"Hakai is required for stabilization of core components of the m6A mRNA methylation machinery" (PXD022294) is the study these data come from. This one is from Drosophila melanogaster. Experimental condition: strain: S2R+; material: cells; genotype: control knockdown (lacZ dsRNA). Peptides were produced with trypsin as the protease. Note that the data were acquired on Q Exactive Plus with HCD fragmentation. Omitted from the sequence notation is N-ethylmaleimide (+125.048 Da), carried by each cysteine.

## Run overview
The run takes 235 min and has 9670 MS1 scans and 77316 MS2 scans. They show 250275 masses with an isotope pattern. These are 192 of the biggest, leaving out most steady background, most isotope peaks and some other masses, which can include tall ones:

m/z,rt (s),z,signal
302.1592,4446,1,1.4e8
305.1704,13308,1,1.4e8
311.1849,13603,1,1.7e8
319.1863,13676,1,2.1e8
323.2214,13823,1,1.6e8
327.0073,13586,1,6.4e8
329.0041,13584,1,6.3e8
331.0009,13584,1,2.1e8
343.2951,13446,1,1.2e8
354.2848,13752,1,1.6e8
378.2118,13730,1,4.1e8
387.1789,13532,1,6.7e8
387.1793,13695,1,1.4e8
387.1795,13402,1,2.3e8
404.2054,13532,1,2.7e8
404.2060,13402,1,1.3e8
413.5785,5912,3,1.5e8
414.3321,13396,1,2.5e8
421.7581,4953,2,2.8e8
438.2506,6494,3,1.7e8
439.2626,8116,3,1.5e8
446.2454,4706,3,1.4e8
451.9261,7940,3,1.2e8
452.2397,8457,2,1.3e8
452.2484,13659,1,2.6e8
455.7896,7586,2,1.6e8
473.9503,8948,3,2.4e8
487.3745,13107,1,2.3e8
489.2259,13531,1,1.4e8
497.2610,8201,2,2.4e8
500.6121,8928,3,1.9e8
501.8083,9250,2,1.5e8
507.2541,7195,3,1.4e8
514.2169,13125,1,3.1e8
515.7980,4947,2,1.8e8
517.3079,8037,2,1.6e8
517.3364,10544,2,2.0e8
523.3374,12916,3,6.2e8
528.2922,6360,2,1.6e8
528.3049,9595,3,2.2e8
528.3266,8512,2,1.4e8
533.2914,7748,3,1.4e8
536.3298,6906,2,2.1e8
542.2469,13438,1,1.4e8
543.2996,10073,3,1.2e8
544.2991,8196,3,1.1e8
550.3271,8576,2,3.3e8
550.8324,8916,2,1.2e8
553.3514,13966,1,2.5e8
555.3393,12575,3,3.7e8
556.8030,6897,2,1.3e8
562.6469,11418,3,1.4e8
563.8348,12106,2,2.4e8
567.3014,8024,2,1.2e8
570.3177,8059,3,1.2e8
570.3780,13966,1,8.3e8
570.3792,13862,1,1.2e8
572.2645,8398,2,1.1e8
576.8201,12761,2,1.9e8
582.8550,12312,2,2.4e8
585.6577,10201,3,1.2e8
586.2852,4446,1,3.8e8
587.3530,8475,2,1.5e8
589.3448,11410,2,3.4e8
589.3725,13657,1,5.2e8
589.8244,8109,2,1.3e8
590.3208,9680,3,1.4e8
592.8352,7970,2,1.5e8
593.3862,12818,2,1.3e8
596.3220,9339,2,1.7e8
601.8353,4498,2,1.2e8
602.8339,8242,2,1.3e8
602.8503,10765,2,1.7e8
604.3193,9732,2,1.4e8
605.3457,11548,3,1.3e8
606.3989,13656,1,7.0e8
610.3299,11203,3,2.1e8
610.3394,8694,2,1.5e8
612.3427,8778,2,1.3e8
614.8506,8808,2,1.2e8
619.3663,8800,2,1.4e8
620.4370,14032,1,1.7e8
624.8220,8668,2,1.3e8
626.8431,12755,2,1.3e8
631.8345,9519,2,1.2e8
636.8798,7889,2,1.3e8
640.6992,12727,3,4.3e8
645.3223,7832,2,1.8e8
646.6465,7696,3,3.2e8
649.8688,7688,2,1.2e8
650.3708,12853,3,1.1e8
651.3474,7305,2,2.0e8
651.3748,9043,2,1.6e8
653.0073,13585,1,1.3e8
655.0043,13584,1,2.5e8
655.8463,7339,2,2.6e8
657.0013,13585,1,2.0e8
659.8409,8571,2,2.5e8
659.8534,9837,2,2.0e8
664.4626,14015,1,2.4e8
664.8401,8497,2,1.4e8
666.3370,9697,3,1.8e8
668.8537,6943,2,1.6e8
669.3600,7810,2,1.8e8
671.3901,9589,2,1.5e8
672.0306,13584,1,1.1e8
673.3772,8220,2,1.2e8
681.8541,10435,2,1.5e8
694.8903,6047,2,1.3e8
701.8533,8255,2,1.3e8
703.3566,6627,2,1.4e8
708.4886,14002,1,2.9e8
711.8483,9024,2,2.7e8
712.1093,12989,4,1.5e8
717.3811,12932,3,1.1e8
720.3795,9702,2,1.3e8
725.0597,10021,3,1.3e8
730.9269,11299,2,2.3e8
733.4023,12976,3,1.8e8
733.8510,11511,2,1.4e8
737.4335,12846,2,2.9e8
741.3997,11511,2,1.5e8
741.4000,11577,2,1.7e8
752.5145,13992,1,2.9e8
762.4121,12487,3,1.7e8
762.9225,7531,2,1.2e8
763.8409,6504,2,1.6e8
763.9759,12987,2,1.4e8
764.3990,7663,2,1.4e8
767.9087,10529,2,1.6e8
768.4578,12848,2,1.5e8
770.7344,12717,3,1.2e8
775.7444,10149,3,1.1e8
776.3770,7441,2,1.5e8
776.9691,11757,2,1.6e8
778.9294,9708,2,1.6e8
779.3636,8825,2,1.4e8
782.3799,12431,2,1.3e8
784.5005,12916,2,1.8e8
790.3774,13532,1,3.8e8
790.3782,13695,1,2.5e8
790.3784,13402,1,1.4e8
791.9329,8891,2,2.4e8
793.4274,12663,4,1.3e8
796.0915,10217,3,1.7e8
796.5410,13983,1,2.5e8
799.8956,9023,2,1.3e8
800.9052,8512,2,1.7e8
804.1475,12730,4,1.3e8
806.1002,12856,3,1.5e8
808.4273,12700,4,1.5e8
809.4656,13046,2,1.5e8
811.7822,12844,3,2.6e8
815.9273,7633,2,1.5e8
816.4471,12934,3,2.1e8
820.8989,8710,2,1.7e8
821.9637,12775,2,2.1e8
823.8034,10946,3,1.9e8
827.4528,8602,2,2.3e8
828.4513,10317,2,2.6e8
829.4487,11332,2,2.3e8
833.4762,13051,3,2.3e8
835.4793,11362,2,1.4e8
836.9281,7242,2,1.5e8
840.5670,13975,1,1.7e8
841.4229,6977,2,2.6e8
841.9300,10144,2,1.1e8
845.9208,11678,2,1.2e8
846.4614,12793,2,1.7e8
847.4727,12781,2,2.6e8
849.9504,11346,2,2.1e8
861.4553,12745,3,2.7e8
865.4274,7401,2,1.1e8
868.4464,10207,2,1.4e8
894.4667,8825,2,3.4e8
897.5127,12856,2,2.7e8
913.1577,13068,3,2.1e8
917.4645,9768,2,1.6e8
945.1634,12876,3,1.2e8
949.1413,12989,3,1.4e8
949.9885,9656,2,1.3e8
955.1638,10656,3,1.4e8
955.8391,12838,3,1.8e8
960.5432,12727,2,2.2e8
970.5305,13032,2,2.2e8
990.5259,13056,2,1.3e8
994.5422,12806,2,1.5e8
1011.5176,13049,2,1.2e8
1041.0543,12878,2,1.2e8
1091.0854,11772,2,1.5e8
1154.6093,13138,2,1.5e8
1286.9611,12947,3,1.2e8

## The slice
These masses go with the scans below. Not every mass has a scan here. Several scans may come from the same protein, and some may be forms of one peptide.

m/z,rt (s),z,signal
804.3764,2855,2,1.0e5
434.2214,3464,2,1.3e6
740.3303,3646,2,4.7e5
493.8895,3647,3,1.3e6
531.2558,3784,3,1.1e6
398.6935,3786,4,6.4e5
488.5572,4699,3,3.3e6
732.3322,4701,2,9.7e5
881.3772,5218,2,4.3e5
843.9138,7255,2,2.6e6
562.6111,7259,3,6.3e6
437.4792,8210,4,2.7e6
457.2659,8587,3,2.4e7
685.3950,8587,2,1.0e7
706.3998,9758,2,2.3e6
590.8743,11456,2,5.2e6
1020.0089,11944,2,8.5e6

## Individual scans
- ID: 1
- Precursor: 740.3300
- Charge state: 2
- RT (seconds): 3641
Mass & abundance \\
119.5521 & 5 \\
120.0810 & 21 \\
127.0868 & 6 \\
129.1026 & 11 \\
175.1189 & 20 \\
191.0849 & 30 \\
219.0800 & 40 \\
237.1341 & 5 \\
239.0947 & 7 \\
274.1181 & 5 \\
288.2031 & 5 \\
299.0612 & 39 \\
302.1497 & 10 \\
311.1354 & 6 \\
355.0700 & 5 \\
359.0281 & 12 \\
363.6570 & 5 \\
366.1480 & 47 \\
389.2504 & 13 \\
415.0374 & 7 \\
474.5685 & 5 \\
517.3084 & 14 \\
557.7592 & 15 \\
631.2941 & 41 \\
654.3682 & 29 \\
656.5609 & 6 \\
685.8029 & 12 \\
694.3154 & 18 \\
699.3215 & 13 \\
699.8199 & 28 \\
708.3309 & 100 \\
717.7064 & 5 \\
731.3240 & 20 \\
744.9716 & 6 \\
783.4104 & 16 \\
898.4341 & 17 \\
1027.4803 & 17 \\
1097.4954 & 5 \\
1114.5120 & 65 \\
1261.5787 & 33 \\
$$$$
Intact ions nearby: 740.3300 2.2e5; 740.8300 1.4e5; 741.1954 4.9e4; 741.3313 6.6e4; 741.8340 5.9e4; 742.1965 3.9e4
Putative IDs:
1. M[Oxidation]AFSEDEHQTLR: near certain
Ions assigned: imm F at 120.0810, y1 at 175.1189, a2 at 191.0849, b2 at 219.0800, y2 at 288.2031, b3-CH4SO at 302.1497, b3 at 366.1480, y3 at 389.2504, y4 at 517.3084, y9++ at 557.7592, y10++ at 631.2941, y5 at 654.3682, prec-CH4SO++ at 708.3309, prec-H2O++ at 731.3240, y6 at 783.4104, y7 at 898.4341, y8 at 1027.4803, y9-NH3 at 1097.4954, y9 at 1114.5120, y10 at 1261.5787

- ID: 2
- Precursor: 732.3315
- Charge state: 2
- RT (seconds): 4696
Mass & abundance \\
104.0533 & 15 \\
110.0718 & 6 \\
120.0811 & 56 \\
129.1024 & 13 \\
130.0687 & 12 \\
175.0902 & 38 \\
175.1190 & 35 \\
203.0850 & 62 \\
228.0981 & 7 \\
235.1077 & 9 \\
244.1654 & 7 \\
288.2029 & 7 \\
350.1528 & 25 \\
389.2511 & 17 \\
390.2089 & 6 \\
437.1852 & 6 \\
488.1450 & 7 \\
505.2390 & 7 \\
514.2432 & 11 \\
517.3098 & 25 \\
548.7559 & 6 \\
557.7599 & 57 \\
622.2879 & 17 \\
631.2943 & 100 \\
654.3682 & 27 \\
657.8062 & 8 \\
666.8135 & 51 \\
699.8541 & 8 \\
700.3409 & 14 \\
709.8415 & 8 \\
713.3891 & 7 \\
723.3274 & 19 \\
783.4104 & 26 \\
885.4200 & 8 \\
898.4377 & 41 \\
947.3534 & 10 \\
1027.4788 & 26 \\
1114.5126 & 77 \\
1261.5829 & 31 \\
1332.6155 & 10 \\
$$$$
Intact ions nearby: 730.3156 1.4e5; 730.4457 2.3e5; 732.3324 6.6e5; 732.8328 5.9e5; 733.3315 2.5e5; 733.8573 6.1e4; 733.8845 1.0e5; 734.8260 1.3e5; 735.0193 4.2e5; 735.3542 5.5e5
Against scan 1, this peptide measures about 16.00 Da lighter. The peaks in common include that scan's y5, y6, y7, y8, y9, y9++, y10 and y10++. Moved by the same mass: that scan's b2 to 203.0850, b3 to 350.1528.
Putative IDs:
1. MAFSEDEHQTLR: near certain
Ions assigned: imm M at 104.0533, imm H at 110.0718, imm F at 120.0811, a2 at 175.0902, y1 at 175.1190, b2 at 203.0850, int(FS) at 235.1077, y2 at 288.2029, b3 at 350.1528, y3 at 389.2511, b4 at 437.1852, y8-H2O++ at 505.2390, y8++ at 514.2432, y4 at 517.3098, y9-H2O++ at 548.7559, y9++ at 557.7599, y10-H2O++ at 622.2879, y10++ at 631.2943, y5 at 654.3682, y11-H2O++ at 657.8062, y11++ at 666.8135, prec-H2O++ at 723.3274, y6 at 783.4104, y7 at 898.4377, b8 at 947.3534, y8 at 1027.4788, y9 at 1114.5126, y10 at 1261.5829, y11 at 1332.6155

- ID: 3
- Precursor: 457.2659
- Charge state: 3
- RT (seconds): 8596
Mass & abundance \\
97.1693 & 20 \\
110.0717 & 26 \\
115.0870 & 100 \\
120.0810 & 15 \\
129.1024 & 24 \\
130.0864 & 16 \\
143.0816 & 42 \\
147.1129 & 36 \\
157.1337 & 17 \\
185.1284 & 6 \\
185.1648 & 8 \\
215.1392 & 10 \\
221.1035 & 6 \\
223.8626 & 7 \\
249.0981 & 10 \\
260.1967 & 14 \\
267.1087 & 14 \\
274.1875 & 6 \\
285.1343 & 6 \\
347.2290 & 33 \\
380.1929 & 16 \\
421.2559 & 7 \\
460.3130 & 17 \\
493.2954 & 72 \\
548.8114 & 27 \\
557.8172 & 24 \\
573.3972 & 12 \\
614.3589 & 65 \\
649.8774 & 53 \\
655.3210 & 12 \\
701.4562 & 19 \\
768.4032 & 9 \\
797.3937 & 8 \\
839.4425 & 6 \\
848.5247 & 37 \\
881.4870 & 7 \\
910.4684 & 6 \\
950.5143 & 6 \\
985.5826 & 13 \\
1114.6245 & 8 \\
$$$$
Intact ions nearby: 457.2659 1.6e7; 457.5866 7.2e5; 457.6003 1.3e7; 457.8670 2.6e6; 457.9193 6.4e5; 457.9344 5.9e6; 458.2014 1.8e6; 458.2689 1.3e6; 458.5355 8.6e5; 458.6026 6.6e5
Putative IDs:
1. AAIEHFQIISLK: near certain
Ions assigned: imm H at 110.0717, a2 at 115.0870, imm F at 120.0810, y1-H2O at 129.1024, y1-NH3 at 130.0864, b2 at 143.0816, y1 at 147.1129, int(AI-CO) at 157.1337, int(AI) at 185.1284, int(EH-H2O) at 249.0981, y2 at 260.1967, int(EH) at 267.1087, int(HF) at 285.1343, y3 at 347.2290, int(IEH) at 380.1929, y4 at 460.3130, y8++ at 493.2954, y9-H2O++ at 548.8114, y9++ at 557.8172, y5 at 573.3972, y10++ at 614.3589, y11++ at 649.8774, y6 at 701.4562, b7 at 797.3937, y7 at 848.5247, y8 at 985.5826, y9 at 1114.6245

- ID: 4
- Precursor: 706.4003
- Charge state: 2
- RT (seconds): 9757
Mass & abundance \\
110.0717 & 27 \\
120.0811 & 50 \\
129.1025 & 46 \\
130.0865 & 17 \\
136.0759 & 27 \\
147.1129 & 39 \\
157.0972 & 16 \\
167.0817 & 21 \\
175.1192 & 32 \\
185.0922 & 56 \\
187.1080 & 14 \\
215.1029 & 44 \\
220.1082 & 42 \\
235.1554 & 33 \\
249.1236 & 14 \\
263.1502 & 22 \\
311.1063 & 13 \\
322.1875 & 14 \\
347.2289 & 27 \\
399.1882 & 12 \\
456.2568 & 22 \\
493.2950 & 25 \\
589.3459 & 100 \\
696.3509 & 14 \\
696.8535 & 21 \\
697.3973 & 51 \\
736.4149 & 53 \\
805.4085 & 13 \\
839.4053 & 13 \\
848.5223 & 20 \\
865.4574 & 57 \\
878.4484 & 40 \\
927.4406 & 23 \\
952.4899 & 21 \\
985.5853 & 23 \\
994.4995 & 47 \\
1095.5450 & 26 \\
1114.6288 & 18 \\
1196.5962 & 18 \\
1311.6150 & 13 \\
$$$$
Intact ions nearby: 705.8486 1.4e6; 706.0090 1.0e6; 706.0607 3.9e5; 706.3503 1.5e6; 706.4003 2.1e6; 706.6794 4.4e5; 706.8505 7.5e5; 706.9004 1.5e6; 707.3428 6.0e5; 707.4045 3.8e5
Relative to scan 3, this peptide measures about 42.01 Da heavier. Shared peaks include scan 3's y1, y3, y7, y8, y8++ and y9. Moved by the same mass: that scan's b2 to 185.0922, b7 to 839.4053.
Putative IDs:
1. [Acetyl]-AAIEHFQIISLK: toss-up
Ions assigned: imm H at 110.0717, imm F at 120.0811, y1-H2O at 129.1025, y1-NH3 at 130.0865, y1 at 147.1129, a2 at 157.0972, b2-H2O at 167.0817, b2 at 185.0922, y3 at 347.2289, y8++ at 493.2950, prec-H2O++ at 697.3973, b7 at 839.4053, y7 at 848.5223, b8 at 952.4899, y8 at 985.5853, y9 at 1114.6288

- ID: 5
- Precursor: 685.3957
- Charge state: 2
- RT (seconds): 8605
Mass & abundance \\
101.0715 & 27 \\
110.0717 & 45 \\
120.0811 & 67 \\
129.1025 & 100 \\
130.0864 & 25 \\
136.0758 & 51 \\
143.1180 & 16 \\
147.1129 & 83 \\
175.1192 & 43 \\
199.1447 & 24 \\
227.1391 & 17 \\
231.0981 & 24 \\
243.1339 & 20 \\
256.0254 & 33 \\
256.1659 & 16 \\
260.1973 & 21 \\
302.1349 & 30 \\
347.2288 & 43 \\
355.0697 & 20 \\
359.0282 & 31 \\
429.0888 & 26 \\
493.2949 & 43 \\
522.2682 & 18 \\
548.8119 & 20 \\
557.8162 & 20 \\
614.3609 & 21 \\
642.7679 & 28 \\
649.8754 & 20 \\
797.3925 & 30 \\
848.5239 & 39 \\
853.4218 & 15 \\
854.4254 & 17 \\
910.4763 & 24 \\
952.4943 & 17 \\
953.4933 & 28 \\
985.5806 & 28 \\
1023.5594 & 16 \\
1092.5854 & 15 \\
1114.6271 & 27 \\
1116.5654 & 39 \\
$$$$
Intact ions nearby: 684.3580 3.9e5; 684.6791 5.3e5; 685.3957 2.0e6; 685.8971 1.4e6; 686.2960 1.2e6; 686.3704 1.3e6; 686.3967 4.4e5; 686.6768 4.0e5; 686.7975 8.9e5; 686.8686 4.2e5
The same neutral mass as scan 3, at another charge and at about the same time. Shared peaks include scan 3's y3, y7, y8, y8++, y9, y9++, y10++ and y11++.
Putative IDs:
1. AAIEHFQIISLK: near certain
Ions assigned: imm Q at 101.0715, imm H at 110.0717, imm F at 120.0811, y1-H2O at 129.1025, y1-NH3 at 130.0864, y1 at 147.1129, int(IE) at 243.1339, b3 at 256.1659, y2 at 260.1973, y3 at 347.2288, y8++ at 493.2949, b5 at 522.2682, y9-H2O++ at 548.8119, y9++ at 557.8162, y10++ at 614.3609, y11++ at 649.8754, b7 at 797.3925, y7 at 848.5239, b8 at 910.4763, y8 at 985.5806, b9 at 1023.5594, b10-H2O at 1092.5854, y9 at 1114.6271

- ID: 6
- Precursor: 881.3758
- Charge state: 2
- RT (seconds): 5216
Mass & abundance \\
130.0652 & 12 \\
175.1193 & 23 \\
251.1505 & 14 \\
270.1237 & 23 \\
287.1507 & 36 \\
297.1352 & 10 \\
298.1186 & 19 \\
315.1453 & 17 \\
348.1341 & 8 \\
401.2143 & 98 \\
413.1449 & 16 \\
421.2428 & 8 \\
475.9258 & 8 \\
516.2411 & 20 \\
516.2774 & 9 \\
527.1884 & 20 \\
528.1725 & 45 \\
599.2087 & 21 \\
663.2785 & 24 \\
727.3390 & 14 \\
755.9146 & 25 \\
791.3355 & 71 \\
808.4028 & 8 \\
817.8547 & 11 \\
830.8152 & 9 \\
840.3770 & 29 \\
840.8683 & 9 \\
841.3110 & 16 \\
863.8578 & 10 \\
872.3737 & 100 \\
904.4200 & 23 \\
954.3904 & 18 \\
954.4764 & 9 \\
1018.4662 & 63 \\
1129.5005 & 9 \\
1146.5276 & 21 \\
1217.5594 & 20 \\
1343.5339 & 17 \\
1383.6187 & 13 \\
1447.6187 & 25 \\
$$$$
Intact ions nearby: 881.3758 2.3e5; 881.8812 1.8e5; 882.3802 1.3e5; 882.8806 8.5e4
Putative IDs:
1. QWDDAQNIQM[Oxidation]DPER: near certain
Ions assigned: y1 at 175.1193, a2 at 287.1507, b2-H2O at 297.1352, b2-NH3 at 298.1186, b2 at 315.1453, y3 at 401.2143, b3-NH3 at 413.1449, y4 at 516.2411, b4-H2O at 527.1884, b4-NH3 at 528.1725, b5-NH3 at 599.2087, y5 at 663.2785, y6-CH4SO at 727.3390, y6 at 791.3355, b7-NH3 at 841.3110, prec-H2O++ at 872.3737, y7 at 904.4200, b8-NH3 at 954.3904, y8 at 1018.4662, y9-NH3 at 1129.5005, y9 at 1146.5276, y10 at 1217.5594, b11-H2O at 1343.5339, y12-CH4SO at 1383.6187, y12 at 1447.6187

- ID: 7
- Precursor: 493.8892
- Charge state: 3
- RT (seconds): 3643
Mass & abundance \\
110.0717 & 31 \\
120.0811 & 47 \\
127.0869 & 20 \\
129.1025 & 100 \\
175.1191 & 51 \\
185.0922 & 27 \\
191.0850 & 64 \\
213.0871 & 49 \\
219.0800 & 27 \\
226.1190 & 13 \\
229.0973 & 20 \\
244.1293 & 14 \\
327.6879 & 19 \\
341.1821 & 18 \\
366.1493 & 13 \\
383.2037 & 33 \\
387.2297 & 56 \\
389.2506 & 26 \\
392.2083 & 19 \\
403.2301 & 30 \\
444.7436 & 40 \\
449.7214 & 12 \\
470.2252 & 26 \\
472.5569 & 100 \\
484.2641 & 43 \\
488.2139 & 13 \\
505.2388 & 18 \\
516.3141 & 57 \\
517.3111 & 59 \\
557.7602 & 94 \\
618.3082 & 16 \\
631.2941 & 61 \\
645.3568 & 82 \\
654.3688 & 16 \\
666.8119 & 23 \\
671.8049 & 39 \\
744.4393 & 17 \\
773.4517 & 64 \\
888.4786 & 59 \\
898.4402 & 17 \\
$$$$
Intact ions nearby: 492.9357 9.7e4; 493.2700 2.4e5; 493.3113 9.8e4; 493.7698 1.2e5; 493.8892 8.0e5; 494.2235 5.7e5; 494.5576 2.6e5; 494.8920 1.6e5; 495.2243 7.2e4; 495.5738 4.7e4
Same neutral mass as scan 1, in a different charge state and at about the same time. The peaks in common include scan 1's b3, y1, y3, y4, y5, y7, y9++ and y10++.
Putative IDs:
1. M[Oxidation]AFSEDEHQTLR: near certain
Ions assigned: imm H at 110.0717, imm F at 120.0811, y1 at 175.1191, a2 at 191.0850, b2 at 219.0800, y5++ at 327.6879, b3 at 366.1493, y6-H2O++ at 383.2037, y3 at 389.2506, y6++ at 392.2083, y7++ at 449.7214, prec-CH4SO+++ at 472.5569, prec-NH3+++ at 488.2139, y8-H2O++ at 505.2388, y4 at 517.3111, y9++ at 557.7602, y10++ at 631.2941, y5 at 654.3688, y11++ at 666.8119, y7 at 898.4402

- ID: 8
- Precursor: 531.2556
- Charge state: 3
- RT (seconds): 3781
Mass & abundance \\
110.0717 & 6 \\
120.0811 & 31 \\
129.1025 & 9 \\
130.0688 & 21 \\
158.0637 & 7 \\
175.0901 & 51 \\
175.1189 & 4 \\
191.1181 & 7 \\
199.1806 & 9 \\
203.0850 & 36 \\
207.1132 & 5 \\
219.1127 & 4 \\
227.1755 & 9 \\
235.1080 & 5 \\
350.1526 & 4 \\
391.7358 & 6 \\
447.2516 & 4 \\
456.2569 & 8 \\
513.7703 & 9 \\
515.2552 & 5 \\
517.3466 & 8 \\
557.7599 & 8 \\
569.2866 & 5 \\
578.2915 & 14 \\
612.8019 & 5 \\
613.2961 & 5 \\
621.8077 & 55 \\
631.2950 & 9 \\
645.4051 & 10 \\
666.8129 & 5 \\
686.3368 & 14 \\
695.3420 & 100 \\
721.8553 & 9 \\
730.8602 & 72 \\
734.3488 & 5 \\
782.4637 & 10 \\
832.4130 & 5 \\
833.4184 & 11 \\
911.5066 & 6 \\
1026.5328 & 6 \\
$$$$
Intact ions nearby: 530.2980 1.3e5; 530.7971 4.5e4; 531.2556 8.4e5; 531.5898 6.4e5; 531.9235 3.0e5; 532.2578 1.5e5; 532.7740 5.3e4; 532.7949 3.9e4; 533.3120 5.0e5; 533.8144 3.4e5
Compared with scan 2, the neutral mass is about 128.10 Da heavier. The peaks in common include that scan's b2 and b3. Moved by the same mass: scan 2's y3 to 517.3466 (y4 here), y4 to 645.4051 (y5 here), y5 to 782.4637 (y6 here), y6 to 911.5066 (y7 here), y7 to 1026.5328 (y8 here).
Putative IDs:
1. MAFSEDEHQTLRK: near certain
Ions assigned: imm H at 110.0717, imm F at 120.0811, y1-H2O at 129.1025, a2 at 175.0901, int(AF-CO) at 191.1181, b2 at 203.0850, int(FS-CO) at 207.1132, int(AF) at 219.1127, int(FS) at 235.1080, b3 at 350.1526, y6++ at 391.7358, y7-H2O++ at 447.2516, y7++ at 456.2569, y8++ at 513.7703, y4 at 517.3466, y9-H2O++ at 569.2866, y9++ at 578.2915, y10-H2O++ at 612.8019, y10-NH3++ at 613.2961, y10++ at 621.8077, y5 at 645.4051, y11-H2O++ at 686.3368, y11++ at 695.3420, y12-H2O++ at 721.8553, y12++ at 730.8602, y6 at 782.4637, y7 at 911.5066, y8 at 1026.5328

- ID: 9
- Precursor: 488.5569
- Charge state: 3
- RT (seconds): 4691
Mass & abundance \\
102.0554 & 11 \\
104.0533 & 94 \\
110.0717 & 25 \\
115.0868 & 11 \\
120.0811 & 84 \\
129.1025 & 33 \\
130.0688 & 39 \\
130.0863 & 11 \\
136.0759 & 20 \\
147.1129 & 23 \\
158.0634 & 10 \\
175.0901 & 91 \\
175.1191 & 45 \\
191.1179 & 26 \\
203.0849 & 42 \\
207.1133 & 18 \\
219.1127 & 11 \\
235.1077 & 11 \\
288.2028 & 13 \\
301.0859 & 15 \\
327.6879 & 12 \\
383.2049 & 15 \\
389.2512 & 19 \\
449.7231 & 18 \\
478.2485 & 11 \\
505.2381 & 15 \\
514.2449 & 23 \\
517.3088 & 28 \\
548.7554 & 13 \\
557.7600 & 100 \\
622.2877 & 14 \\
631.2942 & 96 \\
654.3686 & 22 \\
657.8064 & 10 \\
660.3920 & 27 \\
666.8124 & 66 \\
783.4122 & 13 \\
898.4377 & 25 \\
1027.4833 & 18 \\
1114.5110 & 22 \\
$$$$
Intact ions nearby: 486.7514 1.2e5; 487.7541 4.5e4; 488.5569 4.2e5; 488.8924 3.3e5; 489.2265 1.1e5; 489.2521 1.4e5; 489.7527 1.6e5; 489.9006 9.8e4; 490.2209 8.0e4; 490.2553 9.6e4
Same neutral mass as scan 2, in a different charge state and at about the same time. The peaks in common include that scan's y6, y7, y8, y8++, y9, y9++, y10++ and y11++.
Putative IDs:
1. MAFSEDEHQTLR: near certain
Ions assigned: imm E at 102.0554, imm M at 104.0533, imm H at 110.0717, imm F at 120.0811, a2 at 175.0901, y1 at 175.1191, int(AF-CO) at 191.1179, b2 at 203.0849, int(FS-CO) at 207.1133, int(AF) at 219.1127, int(FS) at 235.1077, y2 at 288.2028, y5++ at 327.6879, y6-H2O++ at 383.2049, y3 at 389.2512, y7++ at 449.7231, y8-H2O++ at 505.2381, y8++ at 514.2449, y4 at 517.3088, y9-H2O++ at 548.7554, y9++ at 557.7600, y10-H2O++ at 622.2877, y10++ at 631.2942, y5 at 654.3686, y11-H2O++ at 657.8064, y11++ at 666.8124, y6 at 783.4122, y7 at 898.4377, y8 at 1027.4833, y9 at 1114.5110

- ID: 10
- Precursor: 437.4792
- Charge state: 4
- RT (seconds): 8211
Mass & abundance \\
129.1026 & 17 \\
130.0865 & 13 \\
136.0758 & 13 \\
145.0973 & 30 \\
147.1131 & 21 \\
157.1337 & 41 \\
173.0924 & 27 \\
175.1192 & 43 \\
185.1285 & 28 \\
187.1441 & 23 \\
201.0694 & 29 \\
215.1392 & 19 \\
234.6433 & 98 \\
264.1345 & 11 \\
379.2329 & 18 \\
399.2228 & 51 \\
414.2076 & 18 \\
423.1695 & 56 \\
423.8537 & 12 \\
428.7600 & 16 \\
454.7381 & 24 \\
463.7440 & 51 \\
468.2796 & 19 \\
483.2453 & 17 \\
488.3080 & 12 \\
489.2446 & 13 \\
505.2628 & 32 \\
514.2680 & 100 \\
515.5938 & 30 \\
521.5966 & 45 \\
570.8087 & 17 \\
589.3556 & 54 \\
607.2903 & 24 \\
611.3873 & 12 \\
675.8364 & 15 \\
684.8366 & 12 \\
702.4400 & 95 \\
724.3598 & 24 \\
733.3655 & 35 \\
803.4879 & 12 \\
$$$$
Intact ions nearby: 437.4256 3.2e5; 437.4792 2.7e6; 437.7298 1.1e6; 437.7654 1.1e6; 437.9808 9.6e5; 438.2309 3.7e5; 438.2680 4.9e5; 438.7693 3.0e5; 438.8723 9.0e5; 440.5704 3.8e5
Putative IDs:
1. LAPPCLTELTDHRR: near certain
Ions assigned: a2 at 157.1337, y1 at 175.1192, b2 at 185.1285, int(LT-CO) at 187.1441, int(LT) at 215.1392, y3++ at 234.6433, b4 at 379.2329, y6++ at 399.2228, int(PPC) at 423.1695, y7-H2O++ at 454.7381, y7++ at 463.7440, y3 at 468.2796, y11+++ at 489.2446, y8-H2O++ at 505.2628, y8++ at 514.2680, y12+++ at 521.5966, y9++ at 570.8087, b5 at 607.2903, y10-H2O++ at 675.8364, y10++ at 684.8366, y11-H2O++ at 724.3598, y11++ at 733.3655
Looks chimeric with: ATLTDLLK/2 at m/z 437.77, with y1 at 147.1131, b2 at 173.0924, y4 at 488.3080, y5 at 589.3556, y6 at 702.4400, y7 at 803.4879

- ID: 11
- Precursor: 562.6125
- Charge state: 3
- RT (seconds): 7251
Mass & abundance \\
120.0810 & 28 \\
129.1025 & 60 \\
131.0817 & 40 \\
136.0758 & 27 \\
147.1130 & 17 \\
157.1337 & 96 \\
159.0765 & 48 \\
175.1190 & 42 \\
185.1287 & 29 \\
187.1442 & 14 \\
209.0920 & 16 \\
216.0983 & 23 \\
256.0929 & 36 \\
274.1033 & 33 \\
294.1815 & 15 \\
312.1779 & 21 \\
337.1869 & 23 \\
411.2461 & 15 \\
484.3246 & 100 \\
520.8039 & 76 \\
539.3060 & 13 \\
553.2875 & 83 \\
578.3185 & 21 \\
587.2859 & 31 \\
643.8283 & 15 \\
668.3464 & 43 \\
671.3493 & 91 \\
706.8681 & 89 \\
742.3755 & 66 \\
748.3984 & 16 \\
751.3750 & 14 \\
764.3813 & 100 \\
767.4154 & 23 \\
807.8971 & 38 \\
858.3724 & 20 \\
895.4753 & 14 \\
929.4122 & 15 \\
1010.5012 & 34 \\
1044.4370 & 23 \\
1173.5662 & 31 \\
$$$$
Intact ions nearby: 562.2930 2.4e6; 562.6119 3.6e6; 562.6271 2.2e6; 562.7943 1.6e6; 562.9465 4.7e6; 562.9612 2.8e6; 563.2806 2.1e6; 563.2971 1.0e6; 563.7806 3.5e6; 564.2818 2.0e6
Putative IDs:
1. ASDAGEDWRVDPVLR: near certain
Ions assigned: a2 at 131.0817, b2 at 159.0765, y1 at 175.1190, b3-H2O at 256.0929, b3 at 274.1033, y4 at 484.3246, y8++ at 520.8039, y9++ at 578.3185, y11++ at 671.3493, y12++ at 706.8681, y13++ at 764.3813, y14++ at 807.8971

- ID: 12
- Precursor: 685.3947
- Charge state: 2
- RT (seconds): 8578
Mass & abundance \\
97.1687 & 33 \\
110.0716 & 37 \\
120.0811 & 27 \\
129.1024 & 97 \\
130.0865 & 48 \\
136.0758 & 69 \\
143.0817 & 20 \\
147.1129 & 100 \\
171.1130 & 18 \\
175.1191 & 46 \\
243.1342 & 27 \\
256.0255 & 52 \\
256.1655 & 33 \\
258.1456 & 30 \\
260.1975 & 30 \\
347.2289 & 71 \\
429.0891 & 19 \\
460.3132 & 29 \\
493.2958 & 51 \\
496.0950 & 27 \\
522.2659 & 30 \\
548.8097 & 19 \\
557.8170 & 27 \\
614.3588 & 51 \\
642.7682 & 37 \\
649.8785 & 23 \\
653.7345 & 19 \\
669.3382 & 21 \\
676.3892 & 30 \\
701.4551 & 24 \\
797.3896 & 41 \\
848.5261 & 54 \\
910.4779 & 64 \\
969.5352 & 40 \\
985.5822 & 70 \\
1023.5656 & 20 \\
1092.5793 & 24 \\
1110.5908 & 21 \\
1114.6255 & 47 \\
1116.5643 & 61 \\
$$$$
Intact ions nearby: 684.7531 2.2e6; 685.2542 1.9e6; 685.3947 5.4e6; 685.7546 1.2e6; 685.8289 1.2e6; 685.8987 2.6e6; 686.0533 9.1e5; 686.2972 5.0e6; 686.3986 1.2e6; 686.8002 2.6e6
The same neutral mass as scan 3, at another charge and at about the same time. Shared peaks include that scan's y6, y7, y8, y8++, y9, y9++, y10++ and y11++.
Putative IDs:
1. AAIEHFQIISLK: near certain
Ions assigned: imm H at 110.0716, imm F at 120.0811, y1-H2O at 129.1024, y1-NH3 at 130.0865, b2 at 143.0817, y1 at 147.1129, int(IE) at 243.1342, b3 at 256.1655, y2 at 260.1975, y3 at 347.2289, y4 at 460.3132, y8++ at 493.2958, b5 at 522.2659, y9-H2O++ at 548.8097, y9++ at 557.8170, y10++ at 614.3588, y11++ at 649.8785, b6 at 669.3382, prec-H2O++ at 676.3892, y6 at 701.4551, b7 at 797.3896, y7 at 848.5261, b8 at 910.4779, y8 at 985.5822, b9 at 1023.5656, b10-H2O at 1092.5793, b10 at 1110.5908, y9 at 1114.6255

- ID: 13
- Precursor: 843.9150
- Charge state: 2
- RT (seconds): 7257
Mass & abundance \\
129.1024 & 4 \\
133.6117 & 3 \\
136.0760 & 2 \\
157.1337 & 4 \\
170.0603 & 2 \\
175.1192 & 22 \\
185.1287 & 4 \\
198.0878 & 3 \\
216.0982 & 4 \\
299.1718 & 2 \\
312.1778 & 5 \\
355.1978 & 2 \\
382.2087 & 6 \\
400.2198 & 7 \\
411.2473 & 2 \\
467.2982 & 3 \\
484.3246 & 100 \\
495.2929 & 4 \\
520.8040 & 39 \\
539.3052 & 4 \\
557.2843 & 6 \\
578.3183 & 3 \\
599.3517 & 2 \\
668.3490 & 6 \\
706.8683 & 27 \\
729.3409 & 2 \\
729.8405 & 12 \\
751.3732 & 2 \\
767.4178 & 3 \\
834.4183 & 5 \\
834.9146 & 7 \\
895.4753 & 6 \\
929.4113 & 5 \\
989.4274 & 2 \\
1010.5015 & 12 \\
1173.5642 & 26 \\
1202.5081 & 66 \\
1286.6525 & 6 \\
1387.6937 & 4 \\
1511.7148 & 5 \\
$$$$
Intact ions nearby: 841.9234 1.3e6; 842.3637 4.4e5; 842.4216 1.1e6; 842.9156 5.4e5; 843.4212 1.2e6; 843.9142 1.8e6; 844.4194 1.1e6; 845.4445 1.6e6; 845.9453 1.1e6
Putative IDs:
1. ASDAGEDWRVDPVLR isolated at M+1: very likely
Ions assigned: y1 at 175.1192, y4-NH3 at 467.2982, y4 at 484.3246, y8++ at 520.8040, int(DWRV) at 557.2843, y9++ at 578.3183, y5 at 599.3517, y12++ at 706.8683, prec-H2O++ at 834.4183, prec-H2O++ isotope at 834.9146, b11 at 1202.5081, b14 at 1511.7148

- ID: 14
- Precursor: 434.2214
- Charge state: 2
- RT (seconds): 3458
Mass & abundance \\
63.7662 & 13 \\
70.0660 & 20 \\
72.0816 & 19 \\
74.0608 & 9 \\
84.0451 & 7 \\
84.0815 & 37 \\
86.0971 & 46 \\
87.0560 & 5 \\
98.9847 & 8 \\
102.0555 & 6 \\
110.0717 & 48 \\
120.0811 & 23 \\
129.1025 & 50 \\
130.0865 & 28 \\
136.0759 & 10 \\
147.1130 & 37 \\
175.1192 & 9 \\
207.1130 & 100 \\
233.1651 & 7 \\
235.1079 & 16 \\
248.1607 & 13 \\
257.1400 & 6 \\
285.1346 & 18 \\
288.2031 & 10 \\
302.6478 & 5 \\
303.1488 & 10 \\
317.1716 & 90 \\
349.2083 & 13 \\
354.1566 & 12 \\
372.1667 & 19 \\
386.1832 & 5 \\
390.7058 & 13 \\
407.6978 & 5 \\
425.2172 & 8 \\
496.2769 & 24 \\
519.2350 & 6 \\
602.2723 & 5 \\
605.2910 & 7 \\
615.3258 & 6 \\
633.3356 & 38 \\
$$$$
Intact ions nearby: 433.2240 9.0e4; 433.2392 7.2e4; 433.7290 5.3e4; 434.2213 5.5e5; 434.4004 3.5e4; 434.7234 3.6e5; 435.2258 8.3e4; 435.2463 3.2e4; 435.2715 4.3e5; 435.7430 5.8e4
Putative IDs:
1. SFHFTTK: near certain
Ions assigned: imm T at 74.0608, imm K-NH3 at 84.0815, imm H at 110.0717, imm F at 120.0811, y1-H2O at 129.1025, y1-NH3 at 130.0865, y1 at 147.1130, a2 at 207.1130, b2 at 235.1079, y2 at 248.1607, int(FH-CO) at 257.1400, int(FH) at 285.1346, y5++ at 317.1716, y3 at 349.2083, b3-H2O at 354.1566, b3 at 372.1667, int(HFT) at 386.1832, y6++ at 390.7058, prec-H2O++ at 425.2172, y4 at 496.2769, b4 at 519.2350, b5-H2O at 602.2723, y5-H2O at 615.3258, y5 at 633.3356

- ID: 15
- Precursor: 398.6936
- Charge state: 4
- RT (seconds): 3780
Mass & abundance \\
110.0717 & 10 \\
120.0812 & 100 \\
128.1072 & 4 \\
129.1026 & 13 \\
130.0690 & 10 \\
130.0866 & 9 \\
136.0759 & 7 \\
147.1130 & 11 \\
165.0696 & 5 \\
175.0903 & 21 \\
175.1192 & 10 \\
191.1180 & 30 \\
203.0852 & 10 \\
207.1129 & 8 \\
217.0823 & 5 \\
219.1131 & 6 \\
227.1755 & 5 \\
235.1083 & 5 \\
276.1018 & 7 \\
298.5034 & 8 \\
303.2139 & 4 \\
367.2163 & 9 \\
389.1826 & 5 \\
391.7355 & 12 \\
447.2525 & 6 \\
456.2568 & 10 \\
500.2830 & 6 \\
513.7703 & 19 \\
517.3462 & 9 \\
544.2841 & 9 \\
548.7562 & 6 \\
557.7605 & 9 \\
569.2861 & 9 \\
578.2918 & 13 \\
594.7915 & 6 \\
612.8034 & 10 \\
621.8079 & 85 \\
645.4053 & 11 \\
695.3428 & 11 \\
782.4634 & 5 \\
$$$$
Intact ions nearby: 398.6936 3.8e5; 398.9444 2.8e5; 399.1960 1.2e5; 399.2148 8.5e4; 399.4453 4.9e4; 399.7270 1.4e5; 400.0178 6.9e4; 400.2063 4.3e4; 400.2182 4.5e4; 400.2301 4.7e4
Same neutral mass as scan 8, in a different charge state and at about the same time. Recurring here: that scan's y5, y6, y6++, y7++, y8++, y9++, y10++ and y11++.
Putative IDs:
1. MAFSEDEHQTLRK: near certain
Ions assigned: imm H at 110.0717, imm F at 120.0812, y1-H2O at 129.1026, y1-NH3 at 130.0866, y1 at 147.1130, a2 at 175.0903, int(AF-CO) at 191.1180, b2 at 203.0852, int(FS-CO) at 207.1129, int(SE) at 217.0823, int(AF) at 219.1131, int(FS) at 235.1083, y2 at 303.2139, y6++ at 391.7355, y7-H2O++ at 447.2525, y7++ at 456.2568, y8++ at 513.7703, y4 at 517.3462, y9-H2O++ at 569.2861, y9++ at 578.2918, y10-H2O++ at 612.8034, y10++ at 621.8079, y5 at 645.4053, y11++ at 695.3428, y6 at 782.4634

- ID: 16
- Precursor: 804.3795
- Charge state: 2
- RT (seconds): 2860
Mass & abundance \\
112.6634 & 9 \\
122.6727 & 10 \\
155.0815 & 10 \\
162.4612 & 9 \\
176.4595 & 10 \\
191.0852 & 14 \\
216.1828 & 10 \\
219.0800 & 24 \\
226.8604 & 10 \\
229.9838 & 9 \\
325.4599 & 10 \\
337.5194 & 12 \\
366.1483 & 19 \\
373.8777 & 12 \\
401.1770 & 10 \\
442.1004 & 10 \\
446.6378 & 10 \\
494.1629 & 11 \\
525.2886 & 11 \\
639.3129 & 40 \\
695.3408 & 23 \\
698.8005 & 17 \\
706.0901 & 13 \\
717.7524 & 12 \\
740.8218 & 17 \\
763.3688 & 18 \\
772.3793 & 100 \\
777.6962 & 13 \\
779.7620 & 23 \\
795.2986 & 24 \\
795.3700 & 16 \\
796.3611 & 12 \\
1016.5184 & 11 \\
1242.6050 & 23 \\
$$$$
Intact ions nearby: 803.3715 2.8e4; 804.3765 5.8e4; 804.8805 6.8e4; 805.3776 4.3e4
Against scan 8, the neutral mass is about 16.00 Da heavier. Recurring here: that scan's y11++. Shifted by that mass: scan 8's b2 to 219.0800, b3 to 366.1483.
Putative IDs:
1. M[Oxidation]AFSEDEHQTLRK: toss-up
Ions assigned: b2-CH4SO at 155.0815, a2 at 191.0852, b2 at 219.0800, b3 at 366.1483, y11++ at 695.3408, prec-CH4SO++ at 772.3793, prec-H2O++ at 795.3700, y10 at 1242.6050

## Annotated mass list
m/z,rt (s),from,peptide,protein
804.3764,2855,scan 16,M[Oxidation]AFSEDEHQTLRK (uncertain),"Glg1, if the peptide is right"
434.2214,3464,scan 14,SFHFTTK,Glg1
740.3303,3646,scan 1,M[Oxidation]AFSEDEHQTLR,Glg1
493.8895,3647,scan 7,M[Oxidation]AFSEDEHQTLR,Glg1
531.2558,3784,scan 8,MAFSEDEHQTLRK,Glg1
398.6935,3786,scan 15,MAFSEDEHQTLRK,Glg1
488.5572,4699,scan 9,MAFSEDEHQTLR,Glg1
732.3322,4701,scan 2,MAFSEDEHQTLR,Glg1
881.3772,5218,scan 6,QWDDAQNIQM[Oxidation]DPER,Glg1
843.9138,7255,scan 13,ASDAGEDWRVDPVLR isolated at M+1,Glg1
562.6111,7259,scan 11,ASDAGEDWRVDPVLR,Glg1
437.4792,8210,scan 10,LAPPCLTELTDHRR,Glg1
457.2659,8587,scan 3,AAIEHFQIISLK,Glg1
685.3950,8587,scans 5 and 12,AAIEHFQIISLK,Glg1
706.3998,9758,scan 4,[Acetyl]-AAIEHFQIISLK (uncertain),"Glg1, if the peptide is right"
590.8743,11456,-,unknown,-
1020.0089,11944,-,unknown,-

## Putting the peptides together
- Scans 1, 2, 3, 5, 6, 7, 8, 9, 10, 11, 12, 13, 14 and 15: 7 peptides of Golgi complex-localized glycoprotein 1, isoform B (Glg1, M9PIG4). These scans cover residues 321-334, 408-422, 498-511, 522-534 and 660-678 of its 1107 residues. Scans 4 and 16 may belong here too.